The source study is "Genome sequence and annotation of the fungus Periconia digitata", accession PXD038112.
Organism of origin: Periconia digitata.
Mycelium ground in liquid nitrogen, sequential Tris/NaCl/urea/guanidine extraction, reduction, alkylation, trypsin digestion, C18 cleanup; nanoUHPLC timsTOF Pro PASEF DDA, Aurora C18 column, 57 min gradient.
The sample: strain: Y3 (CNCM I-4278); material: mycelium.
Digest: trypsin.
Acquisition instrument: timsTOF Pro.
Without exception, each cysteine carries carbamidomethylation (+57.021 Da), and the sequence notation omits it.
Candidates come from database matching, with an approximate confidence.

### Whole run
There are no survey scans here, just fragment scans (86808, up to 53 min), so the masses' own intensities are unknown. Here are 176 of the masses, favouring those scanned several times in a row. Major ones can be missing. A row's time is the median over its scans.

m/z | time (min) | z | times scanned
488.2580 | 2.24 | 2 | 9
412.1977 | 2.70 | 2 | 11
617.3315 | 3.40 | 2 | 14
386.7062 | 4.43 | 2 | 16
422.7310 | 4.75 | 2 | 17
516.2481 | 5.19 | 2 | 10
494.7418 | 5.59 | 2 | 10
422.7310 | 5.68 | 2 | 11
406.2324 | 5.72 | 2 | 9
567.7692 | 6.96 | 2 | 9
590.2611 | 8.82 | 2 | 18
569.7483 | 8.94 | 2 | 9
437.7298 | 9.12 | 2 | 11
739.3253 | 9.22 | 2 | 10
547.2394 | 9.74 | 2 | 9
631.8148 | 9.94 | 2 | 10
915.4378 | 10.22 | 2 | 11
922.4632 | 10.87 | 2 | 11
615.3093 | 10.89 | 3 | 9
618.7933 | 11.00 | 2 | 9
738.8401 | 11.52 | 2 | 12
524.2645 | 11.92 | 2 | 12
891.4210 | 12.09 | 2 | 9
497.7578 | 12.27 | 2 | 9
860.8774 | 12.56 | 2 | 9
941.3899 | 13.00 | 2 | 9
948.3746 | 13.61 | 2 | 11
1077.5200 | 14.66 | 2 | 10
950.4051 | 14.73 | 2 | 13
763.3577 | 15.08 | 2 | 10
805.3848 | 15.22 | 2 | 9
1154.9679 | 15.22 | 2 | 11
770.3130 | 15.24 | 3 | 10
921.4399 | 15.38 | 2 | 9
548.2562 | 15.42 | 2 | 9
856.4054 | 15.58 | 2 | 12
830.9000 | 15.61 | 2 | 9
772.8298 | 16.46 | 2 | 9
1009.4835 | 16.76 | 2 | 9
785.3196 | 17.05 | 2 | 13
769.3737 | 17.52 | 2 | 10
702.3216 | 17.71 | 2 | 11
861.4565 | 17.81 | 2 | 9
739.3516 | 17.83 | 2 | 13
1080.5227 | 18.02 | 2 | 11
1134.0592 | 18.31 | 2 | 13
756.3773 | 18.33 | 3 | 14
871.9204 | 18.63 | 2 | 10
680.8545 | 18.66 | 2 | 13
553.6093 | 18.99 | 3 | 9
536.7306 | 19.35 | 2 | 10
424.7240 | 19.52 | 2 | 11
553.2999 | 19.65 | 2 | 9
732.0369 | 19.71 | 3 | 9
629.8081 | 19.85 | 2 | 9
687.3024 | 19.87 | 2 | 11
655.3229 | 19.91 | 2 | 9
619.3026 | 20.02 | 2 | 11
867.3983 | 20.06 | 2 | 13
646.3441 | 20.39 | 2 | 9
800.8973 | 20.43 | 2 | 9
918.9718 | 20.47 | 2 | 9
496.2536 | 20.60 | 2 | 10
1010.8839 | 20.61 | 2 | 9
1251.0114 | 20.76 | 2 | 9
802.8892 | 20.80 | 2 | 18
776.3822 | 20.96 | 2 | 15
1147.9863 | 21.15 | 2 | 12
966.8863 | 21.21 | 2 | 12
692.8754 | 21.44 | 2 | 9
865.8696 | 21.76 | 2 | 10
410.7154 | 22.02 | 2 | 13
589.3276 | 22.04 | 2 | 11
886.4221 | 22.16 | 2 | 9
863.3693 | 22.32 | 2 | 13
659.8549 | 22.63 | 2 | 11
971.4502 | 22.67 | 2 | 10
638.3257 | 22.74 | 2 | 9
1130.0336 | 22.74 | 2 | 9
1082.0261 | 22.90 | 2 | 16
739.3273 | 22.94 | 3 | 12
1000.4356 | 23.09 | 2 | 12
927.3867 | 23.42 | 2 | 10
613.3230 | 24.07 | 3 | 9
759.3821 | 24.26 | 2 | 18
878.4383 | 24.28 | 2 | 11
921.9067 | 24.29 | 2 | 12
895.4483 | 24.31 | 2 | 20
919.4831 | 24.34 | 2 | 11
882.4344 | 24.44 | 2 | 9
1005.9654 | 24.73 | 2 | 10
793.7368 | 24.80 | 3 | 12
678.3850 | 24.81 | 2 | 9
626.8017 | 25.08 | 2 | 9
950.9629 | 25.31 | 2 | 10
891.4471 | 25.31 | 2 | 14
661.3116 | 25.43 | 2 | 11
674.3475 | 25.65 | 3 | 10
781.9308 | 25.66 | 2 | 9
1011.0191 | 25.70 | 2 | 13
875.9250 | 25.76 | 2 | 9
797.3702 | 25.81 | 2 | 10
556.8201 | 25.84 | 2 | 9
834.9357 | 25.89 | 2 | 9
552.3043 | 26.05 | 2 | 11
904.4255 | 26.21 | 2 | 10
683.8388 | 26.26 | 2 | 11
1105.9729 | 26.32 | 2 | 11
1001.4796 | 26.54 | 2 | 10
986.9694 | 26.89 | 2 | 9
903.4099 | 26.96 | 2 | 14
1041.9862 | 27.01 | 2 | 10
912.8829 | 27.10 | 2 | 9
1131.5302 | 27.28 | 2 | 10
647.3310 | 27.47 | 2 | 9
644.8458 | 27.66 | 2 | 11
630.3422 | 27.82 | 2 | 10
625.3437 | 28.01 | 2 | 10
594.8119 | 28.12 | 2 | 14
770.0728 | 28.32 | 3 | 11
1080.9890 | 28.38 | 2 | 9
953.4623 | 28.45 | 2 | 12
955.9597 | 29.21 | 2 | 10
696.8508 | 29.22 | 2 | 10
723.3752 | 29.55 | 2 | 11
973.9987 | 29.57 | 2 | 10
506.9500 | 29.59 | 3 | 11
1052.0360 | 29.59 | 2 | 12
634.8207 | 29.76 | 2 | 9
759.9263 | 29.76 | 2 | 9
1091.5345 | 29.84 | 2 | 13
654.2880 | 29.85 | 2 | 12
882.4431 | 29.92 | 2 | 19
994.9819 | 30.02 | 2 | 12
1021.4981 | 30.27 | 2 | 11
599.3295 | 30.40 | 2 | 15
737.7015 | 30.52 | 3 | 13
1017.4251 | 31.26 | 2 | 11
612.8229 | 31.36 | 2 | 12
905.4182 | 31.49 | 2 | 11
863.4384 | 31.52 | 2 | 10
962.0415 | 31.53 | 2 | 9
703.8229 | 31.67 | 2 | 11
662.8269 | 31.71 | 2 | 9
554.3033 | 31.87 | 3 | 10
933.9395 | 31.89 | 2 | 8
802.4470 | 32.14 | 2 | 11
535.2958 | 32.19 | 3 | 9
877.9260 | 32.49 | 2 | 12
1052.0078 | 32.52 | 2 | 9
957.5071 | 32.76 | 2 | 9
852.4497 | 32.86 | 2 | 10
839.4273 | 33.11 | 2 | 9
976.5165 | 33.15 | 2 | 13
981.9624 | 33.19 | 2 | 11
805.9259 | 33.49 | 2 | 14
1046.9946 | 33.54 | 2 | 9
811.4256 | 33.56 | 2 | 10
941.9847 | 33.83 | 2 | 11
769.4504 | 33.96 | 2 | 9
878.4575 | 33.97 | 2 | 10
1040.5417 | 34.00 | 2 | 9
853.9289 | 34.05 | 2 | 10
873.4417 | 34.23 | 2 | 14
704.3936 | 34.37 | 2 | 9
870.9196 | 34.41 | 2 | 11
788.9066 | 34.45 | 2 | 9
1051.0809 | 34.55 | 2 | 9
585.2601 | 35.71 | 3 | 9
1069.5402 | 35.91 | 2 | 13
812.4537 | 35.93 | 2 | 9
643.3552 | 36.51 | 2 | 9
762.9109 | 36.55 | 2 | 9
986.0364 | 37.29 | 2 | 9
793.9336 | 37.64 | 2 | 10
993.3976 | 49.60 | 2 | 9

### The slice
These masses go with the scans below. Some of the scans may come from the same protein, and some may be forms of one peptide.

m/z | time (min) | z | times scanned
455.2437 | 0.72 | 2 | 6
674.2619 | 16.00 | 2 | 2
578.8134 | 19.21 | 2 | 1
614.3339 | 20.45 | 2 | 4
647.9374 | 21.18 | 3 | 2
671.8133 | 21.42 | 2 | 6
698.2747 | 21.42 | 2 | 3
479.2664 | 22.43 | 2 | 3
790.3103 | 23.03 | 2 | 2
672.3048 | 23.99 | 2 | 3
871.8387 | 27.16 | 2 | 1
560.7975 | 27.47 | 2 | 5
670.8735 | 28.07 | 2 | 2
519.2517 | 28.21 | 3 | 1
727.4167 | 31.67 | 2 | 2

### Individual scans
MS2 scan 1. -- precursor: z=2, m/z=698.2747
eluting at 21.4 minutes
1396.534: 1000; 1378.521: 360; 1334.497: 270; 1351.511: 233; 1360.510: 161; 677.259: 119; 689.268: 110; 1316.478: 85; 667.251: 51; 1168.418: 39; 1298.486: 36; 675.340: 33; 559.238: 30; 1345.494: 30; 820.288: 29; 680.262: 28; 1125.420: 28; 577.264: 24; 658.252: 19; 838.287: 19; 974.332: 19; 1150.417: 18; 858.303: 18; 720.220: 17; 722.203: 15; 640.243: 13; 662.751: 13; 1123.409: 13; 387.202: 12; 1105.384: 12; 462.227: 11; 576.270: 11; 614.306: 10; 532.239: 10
What each peak is: p-H2O++ (689.268), y6 (675.340), y5-NH3 (559.238), b6 (820.288), y3-H2O (387.202), y4 (462.227), y5 (576.270)
Ranking:
- EVFYEVNGETR, carrying an iron(III) ion in place of three protons (+52.911 Da) at an undetermined site - long shot
Source protein: Pyruvate carboxylase (PDIGIT_LOCUS14674, A0A9W4UVI6), if the peptide is right

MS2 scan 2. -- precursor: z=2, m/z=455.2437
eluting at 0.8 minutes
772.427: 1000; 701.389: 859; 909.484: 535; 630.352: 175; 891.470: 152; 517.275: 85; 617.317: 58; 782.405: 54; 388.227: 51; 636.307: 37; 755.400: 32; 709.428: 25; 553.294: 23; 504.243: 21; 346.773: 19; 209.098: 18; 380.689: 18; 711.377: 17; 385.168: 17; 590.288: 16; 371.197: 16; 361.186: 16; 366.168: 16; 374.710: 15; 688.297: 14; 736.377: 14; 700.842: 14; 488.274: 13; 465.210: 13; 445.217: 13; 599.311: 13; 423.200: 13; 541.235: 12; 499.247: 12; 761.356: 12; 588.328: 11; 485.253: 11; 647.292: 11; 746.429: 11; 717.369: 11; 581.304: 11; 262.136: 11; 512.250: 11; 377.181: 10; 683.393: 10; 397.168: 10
What each peak is: y7 (772.427), y6 (701.389), p (909.484), y5 (630.352), y4 (517.275), y3 (388.227), b6 (636.307), y7-NH3 (755.400), y3-NH3 (371.197), b7-H2O (717.369)
Ranking:
- HAAIENVR - near certain
Source protein: Pyruvate carboxylase (PDIGIT_LOCUS14674, A0A9W4UVI6)

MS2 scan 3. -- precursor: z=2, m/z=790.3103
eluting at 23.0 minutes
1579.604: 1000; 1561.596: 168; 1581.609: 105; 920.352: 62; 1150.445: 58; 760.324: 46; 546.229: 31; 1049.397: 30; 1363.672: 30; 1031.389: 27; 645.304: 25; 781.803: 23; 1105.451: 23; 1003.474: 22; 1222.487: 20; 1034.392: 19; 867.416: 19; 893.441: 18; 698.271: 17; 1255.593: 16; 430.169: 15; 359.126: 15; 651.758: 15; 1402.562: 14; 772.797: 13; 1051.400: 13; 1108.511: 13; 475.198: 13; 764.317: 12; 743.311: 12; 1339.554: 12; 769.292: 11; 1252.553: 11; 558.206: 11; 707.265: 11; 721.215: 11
What each peak is: p (1579.604), y8 (920.352), y10 (1150.445), y7 (760.324), y5 (546.229), y9 (1049.397), y9-H2O (1031.389), y6 (645.304), p-NH3++ (781.803), b9 (1034.392), b4 (430.169), b3 (359.126), y4 (475.198)
Ranking:
- WGDATECDVASHTM - near certain
Source protein: Pyruvate carboxylase (PDIGIT_LOCUS14674, A0A9W4UVI6)

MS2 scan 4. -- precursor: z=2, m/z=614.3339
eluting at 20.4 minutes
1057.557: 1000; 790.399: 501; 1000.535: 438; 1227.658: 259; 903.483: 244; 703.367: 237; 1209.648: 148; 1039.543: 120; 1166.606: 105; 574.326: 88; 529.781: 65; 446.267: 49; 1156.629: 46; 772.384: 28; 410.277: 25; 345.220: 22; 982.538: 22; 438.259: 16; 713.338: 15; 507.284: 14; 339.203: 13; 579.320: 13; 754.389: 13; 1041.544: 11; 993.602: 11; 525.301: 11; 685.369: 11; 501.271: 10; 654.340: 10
What each peak is: y10 (1057.557), y7 (790.399), y9 (1000.535), p (1227.658), y8 (903.483), y6 (703.367), y10-H2O (1039.543), y5 (574.326), y4 (446.267), y11 (1156.629), y7-H2O (772.384), y3 (345.220), b6-H2O (507.284), b6 (525.301), b7 (654.340)
Ranking:
- AVGPLSEQTGLR - near certain
Source protein: Pyruvate carboxylase (PDIGIT_LOCUS14674, A0A9W4UVI6)

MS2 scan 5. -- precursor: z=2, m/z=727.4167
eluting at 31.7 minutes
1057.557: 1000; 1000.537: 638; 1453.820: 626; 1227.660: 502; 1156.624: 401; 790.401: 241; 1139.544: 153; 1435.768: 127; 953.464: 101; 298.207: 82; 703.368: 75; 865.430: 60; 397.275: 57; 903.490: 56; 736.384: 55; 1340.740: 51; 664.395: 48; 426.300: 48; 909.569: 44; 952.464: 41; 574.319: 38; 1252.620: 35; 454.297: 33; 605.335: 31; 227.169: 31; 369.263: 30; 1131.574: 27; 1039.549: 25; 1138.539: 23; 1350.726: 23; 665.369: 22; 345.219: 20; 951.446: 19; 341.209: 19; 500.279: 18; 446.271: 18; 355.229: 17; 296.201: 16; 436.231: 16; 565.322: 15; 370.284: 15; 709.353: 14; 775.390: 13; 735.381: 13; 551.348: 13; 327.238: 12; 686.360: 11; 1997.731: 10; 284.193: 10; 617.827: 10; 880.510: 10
Relative to scan 4, the neutral mass is about 226.17 Da heavier. Shared peaks include that scan's y4, y5, y6, y7, y8, y9, y10 and y11. Moved by the same mass: scan 4's b7 to 880.510 (b9 here).
What each peak is: y10 (1057.557), y9 (1000.537), p (1453.820), y12 (1227.660), y11 (1156.624), y7 (790.401), b3 (298.207), y6 (703.368), b4 (397.275), y8 (903.490), y13 (1340.740), y5 (574.319), b5 (454.297), y12-H2O++ (605.335), y10-H2O (1039.549), y3 (345.219), y4 (446.271), b6 (551.348), internal LAV (284.193), b9 (880.510)
Ranking:
- LLAVGPLSEQTGLR - near certain
Source protein: Pyruvate carboxylase (PDIGIT_LOCUS14674, A0A9W4UVI6)

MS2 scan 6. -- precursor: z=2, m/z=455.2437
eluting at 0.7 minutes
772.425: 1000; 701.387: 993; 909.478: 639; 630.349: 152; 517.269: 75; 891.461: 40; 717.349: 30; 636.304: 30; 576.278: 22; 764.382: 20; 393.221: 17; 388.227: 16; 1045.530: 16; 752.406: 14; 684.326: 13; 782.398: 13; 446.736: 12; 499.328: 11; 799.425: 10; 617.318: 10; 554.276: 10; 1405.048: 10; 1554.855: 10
Same precursor as scan 2 and at about the same time. Recurring here: scan 2's b6, y3, y4, y5, y6 and y7.
What each peak is: y7 (772.425), y6 (701.387), p (909.478), y5 (630.349), y4 (517.269), b6 (636.304), b4 (393.221), y3 (388.227), p-NH3++ (446.736)
Ranking:
- HAAIENVR - near certain
Source protein: Pyruvate carboxylase (PDIGIT_LOCUS14674, A0A9W4UVI6)

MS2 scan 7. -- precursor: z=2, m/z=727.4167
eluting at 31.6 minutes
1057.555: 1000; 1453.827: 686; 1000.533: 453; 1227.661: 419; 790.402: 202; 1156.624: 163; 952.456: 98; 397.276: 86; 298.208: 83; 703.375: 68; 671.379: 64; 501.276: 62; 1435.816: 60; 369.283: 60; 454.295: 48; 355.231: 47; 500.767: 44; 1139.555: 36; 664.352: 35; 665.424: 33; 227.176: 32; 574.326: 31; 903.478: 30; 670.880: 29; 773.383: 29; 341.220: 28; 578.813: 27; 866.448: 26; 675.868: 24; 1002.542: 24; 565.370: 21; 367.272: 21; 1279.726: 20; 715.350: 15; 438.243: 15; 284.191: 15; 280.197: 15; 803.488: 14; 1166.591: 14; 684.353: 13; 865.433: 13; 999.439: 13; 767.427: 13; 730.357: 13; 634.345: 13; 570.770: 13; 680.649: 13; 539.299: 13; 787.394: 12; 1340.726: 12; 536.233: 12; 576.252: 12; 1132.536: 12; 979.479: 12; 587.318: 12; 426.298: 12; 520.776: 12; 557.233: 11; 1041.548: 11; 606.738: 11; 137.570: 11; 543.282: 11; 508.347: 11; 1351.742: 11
Same precursor as scan 5 and at about the same time. Shared peaks include that scan's y6, y7, y8, y9, y10, y11, y12 and y13.
What each peak is: y10 (1057.555), p (1453.827), y9 (1000.533), y12 (1227.661), y7 (790.402), y11 (1156.624), b4 (397.276), b3 (298.208), y6 (703.375), a4 (369.283), b5 (454.295), y9++ (500.767), b2 (227.176), y5 (574.326), y8 (903.478), y13++ (670.880), y7-NH3 (773.383), y11++ (578.813), b13 (1279.726), b3-H2O (280.197), y13 (1340.726), y10-NH3++ (520.776)
Ranking:
- LLAVGPLSEQTGLR - near certain
Source protein: Pyruvate carboxylase (PDIGIT_LOCUS14674, A0A9W4UVI6)

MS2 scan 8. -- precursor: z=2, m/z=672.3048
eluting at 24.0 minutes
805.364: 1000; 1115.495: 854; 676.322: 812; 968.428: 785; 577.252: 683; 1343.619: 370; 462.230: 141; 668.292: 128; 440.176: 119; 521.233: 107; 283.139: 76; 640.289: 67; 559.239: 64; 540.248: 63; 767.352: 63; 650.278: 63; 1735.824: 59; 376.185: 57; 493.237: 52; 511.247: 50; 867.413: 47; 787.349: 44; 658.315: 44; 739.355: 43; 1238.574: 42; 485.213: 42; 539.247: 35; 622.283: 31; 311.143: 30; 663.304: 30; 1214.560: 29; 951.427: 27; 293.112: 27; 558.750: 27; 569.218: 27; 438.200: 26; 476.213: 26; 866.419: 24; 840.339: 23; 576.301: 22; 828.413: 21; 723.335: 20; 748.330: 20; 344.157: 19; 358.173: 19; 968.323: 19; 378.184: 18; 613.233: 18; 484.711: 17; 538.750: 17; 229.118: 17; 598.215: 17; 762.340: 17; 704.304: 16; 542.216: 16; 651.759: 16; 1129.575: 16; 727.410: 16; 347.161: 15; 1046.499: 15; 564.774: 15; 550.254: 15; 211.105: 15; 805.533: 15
What each peak is: y7 (805.364), y9 (1115.495), y6 (676.322), y8 (968.428), y5 (577.252), y4 (462.230), b5 (668.292), internal FYE (440.176), b4-H2O (521.233), y5-H2O (559.239), b6 (767.352), b5-H2O (650.278), b3 (376.185), y7-H2O (787.349), y6-H2O (658.315), b4 (539.247), p-H2O++ (663.304), y10 (1214.560), internal YE (293.112), b3-H2O (358.173), y8++ (484.711), b2 (229.118), b2-H2O (211.105)
Ranking:
- EVFYEVN[Deamidated]GETR - near certain
Source protein: Pyruvate carboxylase (PDIGIT_LOCUS14674, A0A9W4UVI6)

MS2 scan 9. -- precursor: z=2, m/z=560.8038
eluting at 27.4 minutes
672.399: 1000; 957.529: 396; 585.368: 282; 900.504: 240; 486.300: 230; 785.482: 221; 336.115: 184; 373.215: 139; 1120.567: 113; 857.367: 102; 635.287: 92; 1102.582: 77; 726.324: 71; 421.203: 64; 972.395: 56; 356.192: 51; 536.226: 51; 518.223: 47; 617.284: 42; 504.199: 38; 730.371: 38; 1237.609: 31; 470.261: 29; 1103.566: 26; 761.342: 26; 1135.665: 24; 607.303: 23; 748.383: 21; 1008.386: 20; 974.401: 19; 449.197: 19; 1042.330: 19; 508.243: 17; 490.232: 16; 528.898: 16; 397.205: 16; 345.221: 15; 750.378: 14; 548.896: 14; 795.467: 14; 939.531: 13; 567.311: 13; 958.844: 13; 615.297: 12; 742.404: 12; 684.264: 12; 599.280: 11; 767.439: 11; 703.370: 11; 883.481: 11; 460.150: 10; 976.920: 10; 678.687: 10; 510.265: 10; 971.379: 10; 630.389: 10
What each peak is: y6 (672.399), y9 (957.529), y5 (585.368), y8 (900.504), y4 (486.300), y7 (785.482), b3 (336.115), y3 (373.215), a4 (421.203), y3-NH3 (356.192), b5 (536.226), b5-H2O (518.223), b6-H2O (617.284), b7-H2O (730.371), y9-H2O++ (470.261), b7 (748.383), b4 (449.197), y8-NH3 (883.481)
Ranking:
- YGDLSVLPTR - near certain
Source protein: Pyruvate carboxylase (PDIGIT_LOCUS14674, A0A9W4UVI6)

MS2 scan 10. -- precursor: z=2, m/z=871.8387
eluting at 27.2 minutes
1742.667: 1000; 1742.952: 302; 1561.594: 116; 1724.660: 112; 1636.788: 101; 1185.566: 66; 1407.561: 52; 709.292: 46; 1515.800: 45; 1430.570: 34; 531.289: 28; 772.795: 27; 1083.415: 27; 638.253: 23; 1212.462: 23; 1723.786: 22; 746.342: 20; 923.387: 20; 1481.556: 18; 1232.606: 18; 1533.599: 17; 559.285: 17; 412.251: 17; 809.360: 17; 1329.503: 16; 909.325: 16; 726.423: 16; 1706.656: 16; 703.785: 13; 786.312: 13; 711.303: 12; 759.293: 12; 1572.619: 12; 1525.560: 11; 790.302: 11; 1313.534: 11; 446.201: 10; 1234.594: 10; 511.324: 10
Relative to scan 3, this peptide measures about 163.06 Da heavier. Moved by the same mass: that scan's y4 to 638.253 (y5 here), y5 to 709.292 (y6 here), y7 to 923.387 (y8 here), y8 to 1083.415 (y9 here), y9 to 1212.462 (y10 here).
What each peak is: p (1742.667), b14 (1561.594), y6 (709.292), b13 (1430.570), y9 (1083.415), y5 (638.253), y10 (1212.462), y8 (923.387), y13-H2O (1481.556), a14 (1533.599), b12 (1329.503)
Ranking:
- WGDATECDVASHTMY - very likely
Source protein: Pyruvate carboxylase (PDIGIT_LOCUS14674, A0A9W4UVI6)

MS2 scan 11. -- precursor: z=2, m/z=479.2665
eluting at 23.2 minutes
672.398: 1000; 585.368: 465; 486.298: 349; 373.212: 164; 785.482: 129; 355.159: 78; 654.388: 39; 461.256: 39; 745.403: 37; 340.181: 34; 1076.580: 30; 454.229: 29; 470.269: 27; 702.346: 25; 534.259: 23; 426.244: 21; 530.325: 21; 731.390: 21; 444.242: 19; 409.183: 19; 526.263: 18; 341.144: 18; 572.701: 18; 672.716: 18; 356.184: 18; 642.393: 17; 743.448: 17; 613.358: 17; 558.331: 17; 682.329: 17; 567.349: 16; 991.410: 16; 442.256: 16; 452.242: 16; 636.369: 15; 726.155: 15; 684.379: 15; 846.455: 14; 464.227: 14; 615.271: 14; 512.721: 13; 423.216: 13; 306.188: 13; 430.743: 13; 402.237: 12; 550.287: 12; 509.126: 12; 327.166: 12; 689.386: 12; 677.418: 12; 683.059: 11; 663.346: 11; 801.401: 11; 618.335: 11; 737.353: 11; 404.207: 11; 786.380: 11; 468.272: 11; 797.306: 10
Compared with scan 9, the neutral mass is about 163.07 Da lighter. Recurring here: that scan's y3, y4, y5, y6 and y7.
What each peak is: y6 (672.398), y5 (585.368), y4 (486.298), y3 (373.212), y7 (785.482), b4-H2O (355.159), y6-H2O (654.388), b5-H2O (454.229), p-H2O++ (470.269), y3-NH3 (356.184), y5-H2O (567.349)
Ranking:
- GDLSVLPTR - near certain
Source protein: Pyruvate carboxylase (PDIGIT_LOCUS14674, A0A9W4UVI6)

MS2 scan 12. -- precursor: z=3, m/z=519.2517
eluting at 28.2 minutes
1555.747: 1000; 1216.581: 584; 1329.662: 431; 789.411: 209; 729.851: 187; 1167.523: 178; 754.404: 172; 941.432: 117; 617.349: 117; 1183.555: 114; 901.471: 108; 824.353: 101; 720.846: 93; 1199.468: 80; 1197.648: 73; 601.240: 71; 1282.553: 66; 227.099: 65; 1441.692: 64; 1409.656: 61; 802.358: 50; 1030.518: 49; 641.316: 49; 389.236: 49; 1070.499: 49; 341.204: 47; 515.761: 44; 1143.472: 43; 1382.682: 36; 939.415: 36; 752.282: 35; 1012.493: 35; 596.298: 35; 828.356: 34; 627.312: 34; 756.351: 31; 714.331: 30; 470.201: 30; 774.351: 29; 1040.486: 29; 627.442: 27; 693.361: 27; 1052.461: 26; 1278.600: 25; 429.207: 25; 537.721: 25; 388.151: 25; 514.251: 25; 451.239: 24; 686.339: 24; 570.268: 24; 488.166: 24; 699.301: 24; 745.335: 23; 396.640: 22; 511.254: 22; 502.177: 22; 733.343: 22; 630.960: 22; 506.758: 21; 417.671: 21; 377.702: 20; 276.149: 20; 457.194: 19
What each peak is: p (1555.747), y10 (1216.581), y11 (1329.662), y12++ (729.851), b10 (1167.523), y6 (754.404), y5 (617.349), y7 (901.471), y12-H2O++ (720.846), b2 (227.099), y12-NH3 (1441.692), b12 (1409.656), b7 (802.358), y8 (1030.518), y3 (389.236), y8++ (515.761), b8 (939.415), y8-H2O (1012.493), y7++ (451.239), y8-H2O++ (506.758), y6++ (377.702), y2 (276.149)
Ranking:
- PEIGEEFHVELEK - near certain
Source protein: Pyruvate carboxylase (PDIGIT_LOCUS14674, A0A9W4UVI6)

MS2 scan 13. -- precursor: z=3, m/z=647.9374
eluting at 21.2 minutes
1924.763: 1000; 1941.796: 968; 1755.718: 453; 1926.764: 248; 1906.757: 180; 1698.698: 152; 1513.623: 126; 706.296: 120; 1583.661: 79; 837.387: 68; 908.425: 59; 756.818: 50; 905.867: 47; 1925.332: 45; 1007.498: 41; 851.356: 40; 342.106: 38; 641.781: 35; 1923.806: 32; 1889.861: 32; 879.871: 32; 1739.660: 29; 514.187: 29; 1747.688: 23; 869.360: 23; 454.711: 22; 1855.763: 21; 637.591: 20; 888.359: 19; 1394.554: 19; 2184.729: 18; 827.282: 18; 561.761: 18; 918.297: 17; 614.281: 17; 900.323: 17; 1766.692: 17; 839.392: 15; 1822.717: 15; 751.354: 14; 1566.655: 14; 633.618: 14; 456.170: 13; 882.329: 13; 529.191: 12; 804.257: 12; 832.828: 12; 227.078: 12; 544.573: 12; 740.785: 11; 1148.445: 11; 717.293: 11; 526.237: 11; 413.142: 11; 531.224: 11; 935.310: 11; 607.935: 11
Compared with scan 3, the neutral mass is about 362.18 Da heavier. Shifted by that mass: that scan's y4 to 837.387 (y7 here), y5 to 908.425 (y8 here), y6 to 1007.498 (y9 here).
What each peak is: p (1941.796), y16 (1755.718), y15 (1698.698), y12++ (706.296), y14 (1583.661), y7 (837.387), y8 (908.425), y13++ (756.818), y9 (1007.498), y11++ (641.781), y16-H2O++ (869.360), y8++ (454.711), y12-NH3 (1394.554), y10++ (561.761), y14-NH3 (1566.655), b5 (531.224), b8 (935.310)
Ranking:
- WGDATECDVASHTMYAK - near certain
Source protein: Pyruvate carboxylase (PDIGIT_LOCUS14674, A0A9W4UVI6)

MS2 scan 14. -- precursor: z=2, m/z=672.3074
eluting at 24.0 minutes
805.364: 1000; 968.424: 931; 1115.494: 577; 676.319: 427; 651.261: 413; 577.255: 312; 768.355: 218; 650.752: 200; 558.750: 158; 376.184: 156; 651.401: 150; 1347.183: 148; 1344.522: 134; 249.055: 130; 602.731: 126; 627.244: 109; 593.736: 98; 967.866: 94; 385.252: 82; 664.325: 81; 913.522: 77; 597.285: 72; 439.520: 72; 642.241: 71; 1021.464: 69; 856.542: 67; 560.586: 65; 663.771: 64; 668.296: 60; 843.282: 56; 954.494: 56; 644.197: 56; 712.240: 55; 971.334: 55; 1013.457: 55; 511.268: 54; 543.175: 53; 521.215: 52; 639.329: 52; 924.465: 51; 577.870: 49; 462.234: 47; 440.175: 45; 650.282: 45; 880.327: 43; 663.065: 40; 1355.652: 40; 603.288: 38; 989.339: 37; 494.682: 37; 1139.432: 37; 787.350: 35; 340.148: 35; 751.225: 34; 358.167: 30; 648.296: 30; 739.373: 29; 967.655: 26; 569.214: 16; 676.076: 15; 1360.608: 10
Same precursor as scan 8 and at about the same time. Shared peaks include scan 8's b3, b5, y4, y5, y6, y7, y8 and y9.
What each peak is: y7 (805.364), y8 (968.424), y9 (1115.494), y6 (676.319), y5 (577.255), b3 (376.184), b5 (668.296), y4 (462.234), b5-H2O (650.282), y7-H2O (787.350)
Ranking:
- EVFYEVN[Deamidated]GETR - near certain
Source protein: Pyruvate carboxylase (PDIGIT_LOCUS14674, A0A9W4UVI6)

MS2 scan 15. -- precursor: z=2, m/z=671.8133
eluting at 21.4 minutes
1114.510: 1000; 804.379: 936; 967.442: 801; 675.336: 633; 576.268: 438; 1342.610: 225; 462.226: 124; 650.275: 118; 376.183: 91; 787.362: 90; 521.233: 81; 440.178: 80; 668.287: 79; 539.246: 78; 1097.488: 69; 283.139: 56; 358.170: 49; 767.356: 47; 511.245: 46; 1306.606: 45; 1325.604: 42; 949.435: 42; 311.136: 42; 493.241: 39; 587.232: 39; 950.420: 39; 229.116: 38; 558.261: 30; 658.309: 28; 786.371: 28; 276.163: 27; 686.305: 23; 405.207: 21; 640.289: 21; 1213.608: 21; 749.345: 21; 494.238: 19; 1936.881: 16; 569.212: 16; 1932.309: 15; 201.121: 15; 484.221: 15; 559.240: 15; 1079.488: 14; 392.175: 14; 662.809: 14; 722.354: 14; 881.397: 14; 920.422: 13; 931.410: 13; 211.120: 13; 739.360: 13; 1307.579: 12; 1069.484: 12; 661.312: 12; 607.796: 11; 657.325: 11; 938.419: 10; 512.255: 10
Relative to scan 8, the neutral mass is about 0.98 Da lighter. Recurring here: scan 8's b2, b3, b4, b5, b6 and y4. Shifted by that mass, divided by the ion's charge: that scan's y5 to 576.268, y6 to 675.336, y7 to 804.379, y8 to 967.442, y8++ to 484.221.
What each peak is: y9 (1114.510), y7 (804.379), y8 (967.442), y6 (675.336), y5 (576.268), p (1342.610), y4 (462.226), b5-H2O (650.275), b3 (376.183), b4-H2O (521.233), internal FYE (440.178), b5 (668.287), b4 (539.246), y9-NH3 (1097.488), b3-H2O (358.170), b6 (767.356), y8-H2O (949.435), internal FY (311.136), y8-NH3 (950.420), b2 (229.116), y5-H2O (558.261), y6-NH3 (658.309), y7-H2O (786.371), y2 (276.163), y3 (405.207), a5 (640.289), b6-H2O (749.345), a2 (201.121), y8++ (484.221), y5-NH3 (559.240), p-H2O++ (662.809), b7 (881.397), a6 (739.360), y6-H2O (657.325), b8 (938.419)
Ranking:
- EVFYEVNGETR - near certain
Source protein: Pyruvate carboxylase (PDIGIT_LOCUS14674, A0A9W4UVI6)

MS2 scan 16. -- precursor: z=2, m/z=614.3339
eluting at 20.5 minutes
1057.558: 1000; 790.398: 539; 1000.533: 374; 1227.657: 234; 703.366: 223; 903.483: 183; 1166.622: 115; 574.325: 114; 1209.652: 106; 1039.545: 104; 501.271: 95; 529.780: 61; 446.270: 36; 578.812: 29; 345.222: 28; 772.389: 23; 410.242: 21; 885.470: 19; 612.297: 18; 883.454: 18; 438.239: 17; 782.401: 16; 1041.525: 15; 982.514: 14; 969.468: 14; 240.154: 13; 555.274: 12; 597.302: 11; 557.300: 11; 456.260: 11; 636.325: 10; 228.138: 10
The same precursor as scan 4 and at about the same time. The peaks in common include that scan's y3, y4, y5, y6, y7, y8, y9 and y10.
What each peak is: y10 (1057.558), y7 (790.398), y9 (1000.533), p (1227.657), y6 (703.366), y8 (903.483), y5 (574.325), y10-H2O (1039.545), y4 (446.270), y11++ (578.812), y3 (345.222), y7-H2O (772.389), y8-H2O (885.470), b9 (883.454), b8 (782.401), y9-H2O (982.514), internal PLSEQ (555.274), y5-NH3 (557.300), b7-H2O (636.325)
Ranking:
- AVGPLSEQTGLR - near certain
Source protein: Pyruvate carboxylase (PDIGIT_LOCUS14674, A0A9W4UVI6)

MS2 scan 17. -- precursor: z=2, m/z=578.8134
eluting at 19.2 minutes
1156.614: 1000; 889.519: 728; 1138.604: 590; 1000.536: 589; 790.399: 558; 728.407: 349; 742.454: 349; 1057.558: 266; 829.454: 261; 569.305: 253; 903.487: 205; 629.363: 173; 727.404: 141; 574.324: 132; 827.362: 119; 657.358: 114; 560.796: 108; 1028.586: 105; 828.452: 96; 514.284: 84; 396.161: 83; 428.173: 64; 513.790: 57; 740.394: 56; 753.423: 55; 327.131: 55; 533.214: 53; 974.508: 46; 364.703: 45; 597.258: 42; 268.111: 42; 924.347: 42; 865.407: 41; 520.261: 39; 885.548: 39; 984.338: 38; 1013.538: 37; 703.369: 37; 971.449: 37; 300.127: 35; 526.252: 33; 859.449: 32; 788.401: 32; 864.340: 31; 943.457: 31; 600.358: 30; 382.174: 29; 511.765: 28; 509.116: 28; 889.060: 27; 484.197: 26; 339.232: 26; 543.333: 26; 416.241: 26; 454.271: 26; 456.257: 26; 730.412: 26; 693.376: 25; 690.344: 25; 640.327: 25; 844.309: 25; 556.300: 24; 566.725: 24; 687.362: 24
Relative to scan 4, this peptide measures about 71.04 Da lighter. Shared peaks include that scan's y5, y6, y7, y8, y9 and y10.
What each peak is: y9 (1000.536), y7 (790.399), y10 (1057.558), y8 (903.487), y5 (574.324), y6 (703.369)
Ranking:
- VGPLSEQTGLR - near certain
Source protein: Pyruvate carboxylase (PDIGIT_LOCUS14674, A0A9W4UVI6)

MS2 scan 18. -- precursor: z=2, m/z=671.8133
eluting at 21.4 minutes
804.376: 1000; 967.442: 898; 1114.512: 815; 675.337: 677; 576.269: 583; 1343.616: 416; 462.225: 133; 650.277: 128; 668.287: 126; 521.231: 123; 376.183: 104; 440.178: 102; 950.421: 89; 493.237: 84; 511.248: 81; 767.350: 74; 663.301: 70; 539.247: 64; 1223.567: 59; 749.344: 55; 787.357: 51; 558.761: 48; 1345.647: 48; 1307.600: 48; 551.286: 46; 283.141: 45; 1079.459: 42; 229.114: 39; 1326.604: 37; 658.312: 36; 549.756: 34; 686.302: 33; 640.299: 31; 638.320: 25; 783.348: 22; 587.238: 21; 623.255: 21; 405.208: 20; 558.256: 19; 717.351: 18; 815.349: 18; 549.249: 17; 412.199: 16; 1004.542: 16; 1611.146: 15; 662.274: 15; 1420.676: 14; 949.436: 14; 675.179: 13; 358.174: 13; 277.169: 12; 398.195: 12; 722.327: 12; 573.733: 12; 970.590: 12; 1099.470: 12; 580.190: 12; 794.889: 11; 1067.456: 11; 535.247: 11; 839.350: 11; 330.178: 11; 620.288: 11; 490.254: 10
Same precursor as scan 15 and at about the same time. Shared peaks include that scan's b6, y3, y4, y5, y6, y7, y8 and y9.
What each peak is: y7 (804.376), y8 (967.442), y9 (1114.512), y6 (675.337), y5 (576.269), y4 (462.225), b5-H2O (650.277), b5 (668.287), b4-H2O (521.231), b3 (376.183), internal FYE (440.178), y8-NH3 (950.421), a4 (511.248), b6 (767.350), p-NH3++ (663.301), b4 (539.247), b6-H2O (749.344), y7-NH3 (787.357), b2 (229.114), y6-NH3 (658.312), y3 (405.208), y5-H2O (558.256), y9-NH3++ (549.249), y8-H2O (949.436), b3-H2O (358.174), b9 (1067.456)
Ranking:
- EVFYEVNGETR - near certain
Source protein: Pyruvate carboxylase (PDIGIT_LOCUS14674, A0A9W4UVI6)

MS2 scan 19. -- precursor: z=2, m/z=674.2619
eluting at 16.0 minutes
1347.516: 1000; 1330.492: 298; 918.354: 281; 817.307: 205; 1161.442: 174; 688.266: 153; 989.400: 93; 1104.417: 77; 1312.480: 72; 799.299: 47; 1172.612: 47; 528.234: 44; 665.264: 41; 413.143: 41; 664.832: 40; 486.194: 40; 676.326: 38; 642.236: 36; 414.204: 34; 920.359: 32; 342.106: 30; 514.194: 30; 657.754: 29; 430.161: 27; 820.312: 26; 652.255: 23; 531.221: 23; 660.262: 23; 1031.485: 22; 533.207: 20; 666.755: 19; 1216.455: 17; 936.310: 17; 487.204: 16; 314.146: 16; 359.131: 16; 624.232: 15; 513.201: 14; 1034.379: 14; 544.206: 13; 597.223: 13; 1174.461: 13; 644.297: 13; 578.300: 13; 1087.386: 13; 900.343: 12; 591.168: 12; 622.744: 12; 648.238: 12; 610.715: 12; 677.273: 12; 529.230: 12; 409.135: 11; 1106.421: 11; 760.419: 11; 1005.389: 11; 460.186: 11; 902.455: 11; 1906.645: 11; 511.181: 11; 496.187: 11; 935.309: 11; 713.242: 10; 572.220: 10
Relative to scan 3, the neutral mass is about 232.10 Da lighter. Recurring here: that scan's b3, b4 and b9. Moved by the same mass: that scan's y7 to 528.234 (y5 here), y8 to 688.266 (y6 here), y9 to 817.307 (y7 here), y10 to 918.354 (y8 here).
What each peak is: p (1347.516), y8 (918.354), y7 (817.307), y11 (1161.442), y6 (688.266), y9 (989.400), y10 (1104.417), y7-H2O (799.299), y5 (528.234), p-H2O++ (665.264), y9-H2O++ (486.194), b6-H2O (642.236), b4 (430.161), b5 (531.221), b6 (660.262), y3 (314.146), b3 (359.131), b5-H2O (513.201), b9 (1034.379), b10-H2O (1087.386), y8-H2O (900.343), b8 (935.309), y11-H2O++ (572.220)
Ranking:
- WGDATECDVASH - near certain
Source protein: Pyruvate carboxylase (PDIGIT_LOCUS14674, A0A9W4UVI6)

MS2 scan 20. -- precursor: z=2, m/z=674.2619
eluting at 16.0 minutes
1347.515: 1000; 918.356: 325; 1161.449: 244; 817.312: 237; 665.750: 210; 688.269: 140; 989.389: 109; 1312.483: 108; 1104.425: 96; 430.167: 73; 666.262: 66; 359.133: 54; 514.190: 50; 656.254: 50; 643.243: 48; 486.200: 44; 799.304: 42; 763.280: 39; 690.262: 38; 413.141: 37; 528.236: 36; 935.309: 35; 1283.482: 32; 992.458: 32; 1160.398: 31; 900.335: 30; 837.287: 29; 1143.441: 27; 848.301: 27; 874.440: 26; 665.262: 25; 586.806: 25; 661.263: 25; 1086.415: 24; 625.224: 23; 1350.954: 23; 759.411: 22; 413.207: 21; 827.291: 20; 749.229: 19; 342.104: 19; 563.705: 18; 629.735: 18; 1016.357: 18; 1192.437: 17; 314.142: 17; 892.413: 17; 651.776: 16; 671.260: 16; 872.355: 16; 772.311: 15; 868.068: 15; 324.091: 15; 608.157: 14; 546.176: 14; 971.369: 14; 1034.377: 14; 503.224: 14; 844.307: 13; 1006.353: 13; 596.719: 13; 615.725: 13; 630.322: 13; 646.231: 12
The same precursor as scan 19 and at about the same time. The peaks in common include that scan's y3, y5, y6, y7, y8, y9, y10 and y11.
What each peak is: p (1347.515), y8 (918.356), y11 (1161.449), y7 (817.312), p-NH3++ (665.750), y6 (688.269), y9 (989.389), y10 (1104.425), b4 (430.167), b3 (359.133), y9-H2O++ (486.200), y7-H2O (799.304), y5 (528.236), b8 (935.309), y8-H2O (900.335), y11-H2O (1143.441), p-H2O++ (665.262), y10-H2O (1086.415), y4 (413.207), b9-H2O (1016.357), b11 (1192.437), y3 (314.142), y9-H2O (971.369), b9 (1034.377)
Ranking:
- WGDATECDVASH - near certain
Source protein: Pyruvate carboxylase (PDIGIT_LOCUS14674, A0A9W4UVI6)

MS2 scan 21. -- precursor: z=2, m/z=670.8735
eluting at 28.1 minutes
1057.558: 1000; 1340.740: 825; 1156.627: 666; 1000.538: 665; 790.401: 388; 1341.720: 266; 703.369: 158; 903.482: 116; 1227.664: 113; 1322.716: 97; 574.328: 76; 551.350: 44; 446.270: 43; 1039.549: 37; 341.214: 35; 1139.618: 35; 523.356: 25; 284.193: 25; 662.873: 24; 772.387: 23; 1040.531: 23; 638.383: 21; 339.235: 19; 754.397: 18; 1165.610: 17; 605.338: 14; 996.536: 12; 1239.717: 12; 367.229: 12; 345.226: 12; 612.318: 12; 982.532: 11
Compared with scan 4, this peptide measures about 113.08 Da heavier. Recurring here: that scan's y4, y5, y6, y7, y8, y9, y10 and y11. Shifted by that mass: scan 4's b6 to 638.383 (b7 here).
What each peak is: y10 (1057.558), p (1340.740), y11 (1156.627), y9 (1000.538), y7 (790.401), y6 (703.369), y8 (903.482), y12 (1227.664), y5 (574.328), b6 (551.350), y4 (446.270), y10-H2O (1039.549), b4 (341.214), a6 (523.356), b3 (284.193), y7-H2O (772.387), y10-NH3 (1040.531), b7 (638.383), b10 (996.536), internal VGPL (367.229), y3 (345.226), y9-H2O (982.532)
Ranking:
- LAVGPLSEQTGLR - near certain
Source protein: Pyruvate carboxylase (PDIGIT_LOCUS14674, A0A9W4UVI6)

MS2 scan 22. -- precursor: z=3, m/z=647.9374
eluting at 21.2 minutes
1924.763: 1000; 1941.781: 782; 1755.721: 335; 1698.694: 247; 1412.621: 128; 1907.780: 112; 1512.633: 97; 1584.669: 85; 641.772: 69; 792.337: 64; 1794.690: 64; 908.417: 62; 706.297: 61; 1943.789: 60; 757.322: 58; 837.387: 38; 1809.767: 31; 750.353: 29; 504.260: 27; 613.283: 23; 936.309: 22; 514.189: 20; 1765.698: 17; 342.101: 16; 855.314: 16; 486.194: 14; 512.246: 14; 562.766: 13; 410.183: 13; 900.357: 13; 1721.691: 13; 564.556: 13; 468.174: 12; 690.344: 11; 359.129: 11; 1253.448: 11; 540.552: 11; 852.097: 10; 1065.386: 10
The same precursor as scan 13 and at about the same time. Shared peaks include that scan's y7, y8, y11++, y12++, y15 and y16.
What each peak is: p (1941.781), y16 (1755.721), y15 (1698.694), y13 (1512.633), y11++ (641.772), y14++ (792.337), y8 (908.417), y12++ (706.297), y7 (837.387), y6 (750.353), y4 (512.246), y7-H2O++ (410.183), b3 (359.129)
Ranking:
- WGDATECDVASHTMYAK - near certain
Source protein: Pyruvate carboxylase (PDIGIT_LOCUS14674, A0A9W4UVI6)

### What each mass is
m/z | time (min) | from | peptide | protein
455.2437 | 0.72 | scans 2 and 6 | HAAIENVR | Pyruvate carboxylase (A0A9W4UVI6)
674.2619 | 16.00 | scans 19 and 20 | WGDATECDVASH | Pyruvate carboxylase (A0A9W4UVI6)
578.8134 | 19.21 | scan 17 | VGPLSEQTGLR | Pyruvate carboxylase (A0A9W4UVI6)
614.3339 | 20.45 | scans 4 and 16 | AVGPLSEQTGLR | Pyruvate carboxylase (A0A9W4UVI6)
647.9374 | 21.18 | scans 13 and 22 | WGDATECDVASHTMYAK | Pyruvate carboxylase (A0A9W4UVI6)
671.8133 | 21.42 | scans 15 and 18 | EVFYEVNGETR | Pyruvate carboxylase (A0A9W4UVI6)
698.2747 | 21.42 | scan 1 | EVFYEVNGETR with an iron(III) ion in place of three protons (+52.911 Da) (unlocalised) (only a guess) | Pyruvate carboxylase (A0A9W4UVI6), if the peptide is right
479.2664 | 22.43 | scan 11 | GDLSVLPTR | Pyruvate carboxylase (A0A9W4UVI6)
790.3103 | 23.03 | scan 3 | WGDATECDVASHTM | Pyruvate carboxylase (A0A9W4UVI6)
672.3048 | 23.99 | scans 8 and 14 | EVFYEVN[Deamidated]GETR | Pyruvate carboxylase (A0A9W4UVI6)
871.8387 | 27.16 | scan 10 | WGDATECDVASHTMY | Pyruvate carboxylase (A0A9W4UVI6)
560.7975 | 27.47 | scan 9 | YGDLSVLPTR | Pyruvate carboxylase (A0A9W4UVI6)
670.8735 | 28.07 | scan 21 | LAVGPLSEQTGLR | Pyruvate carboxylase (A0A9W4UVI6)
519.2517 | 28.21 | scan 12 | PEIGEEFHVELEK | Pyruvate carboxylase (A0A9W4UVI6)
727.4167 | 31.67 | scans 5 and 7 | LLAVGPLSEQTGLR | Pyruvate carboxylase (A0A9W4UVI6)

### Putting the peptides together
- Scans 2, 3, 4, 5, 6, 7, 8, 9, 10, 11, 12, 13, 14, 15, 16, 17, 18, 19, 20, 21 and 22: 13 peptides of Pyruvate carboxylase (PDIGIT_LOCUS14674, A0A9W4UVI6). These scans cover residues 1017-1033, 1045-1054, 1060-1072, 1080-1104 and 1112-1119 of its 1198 residues. Scan 1 may belong here too.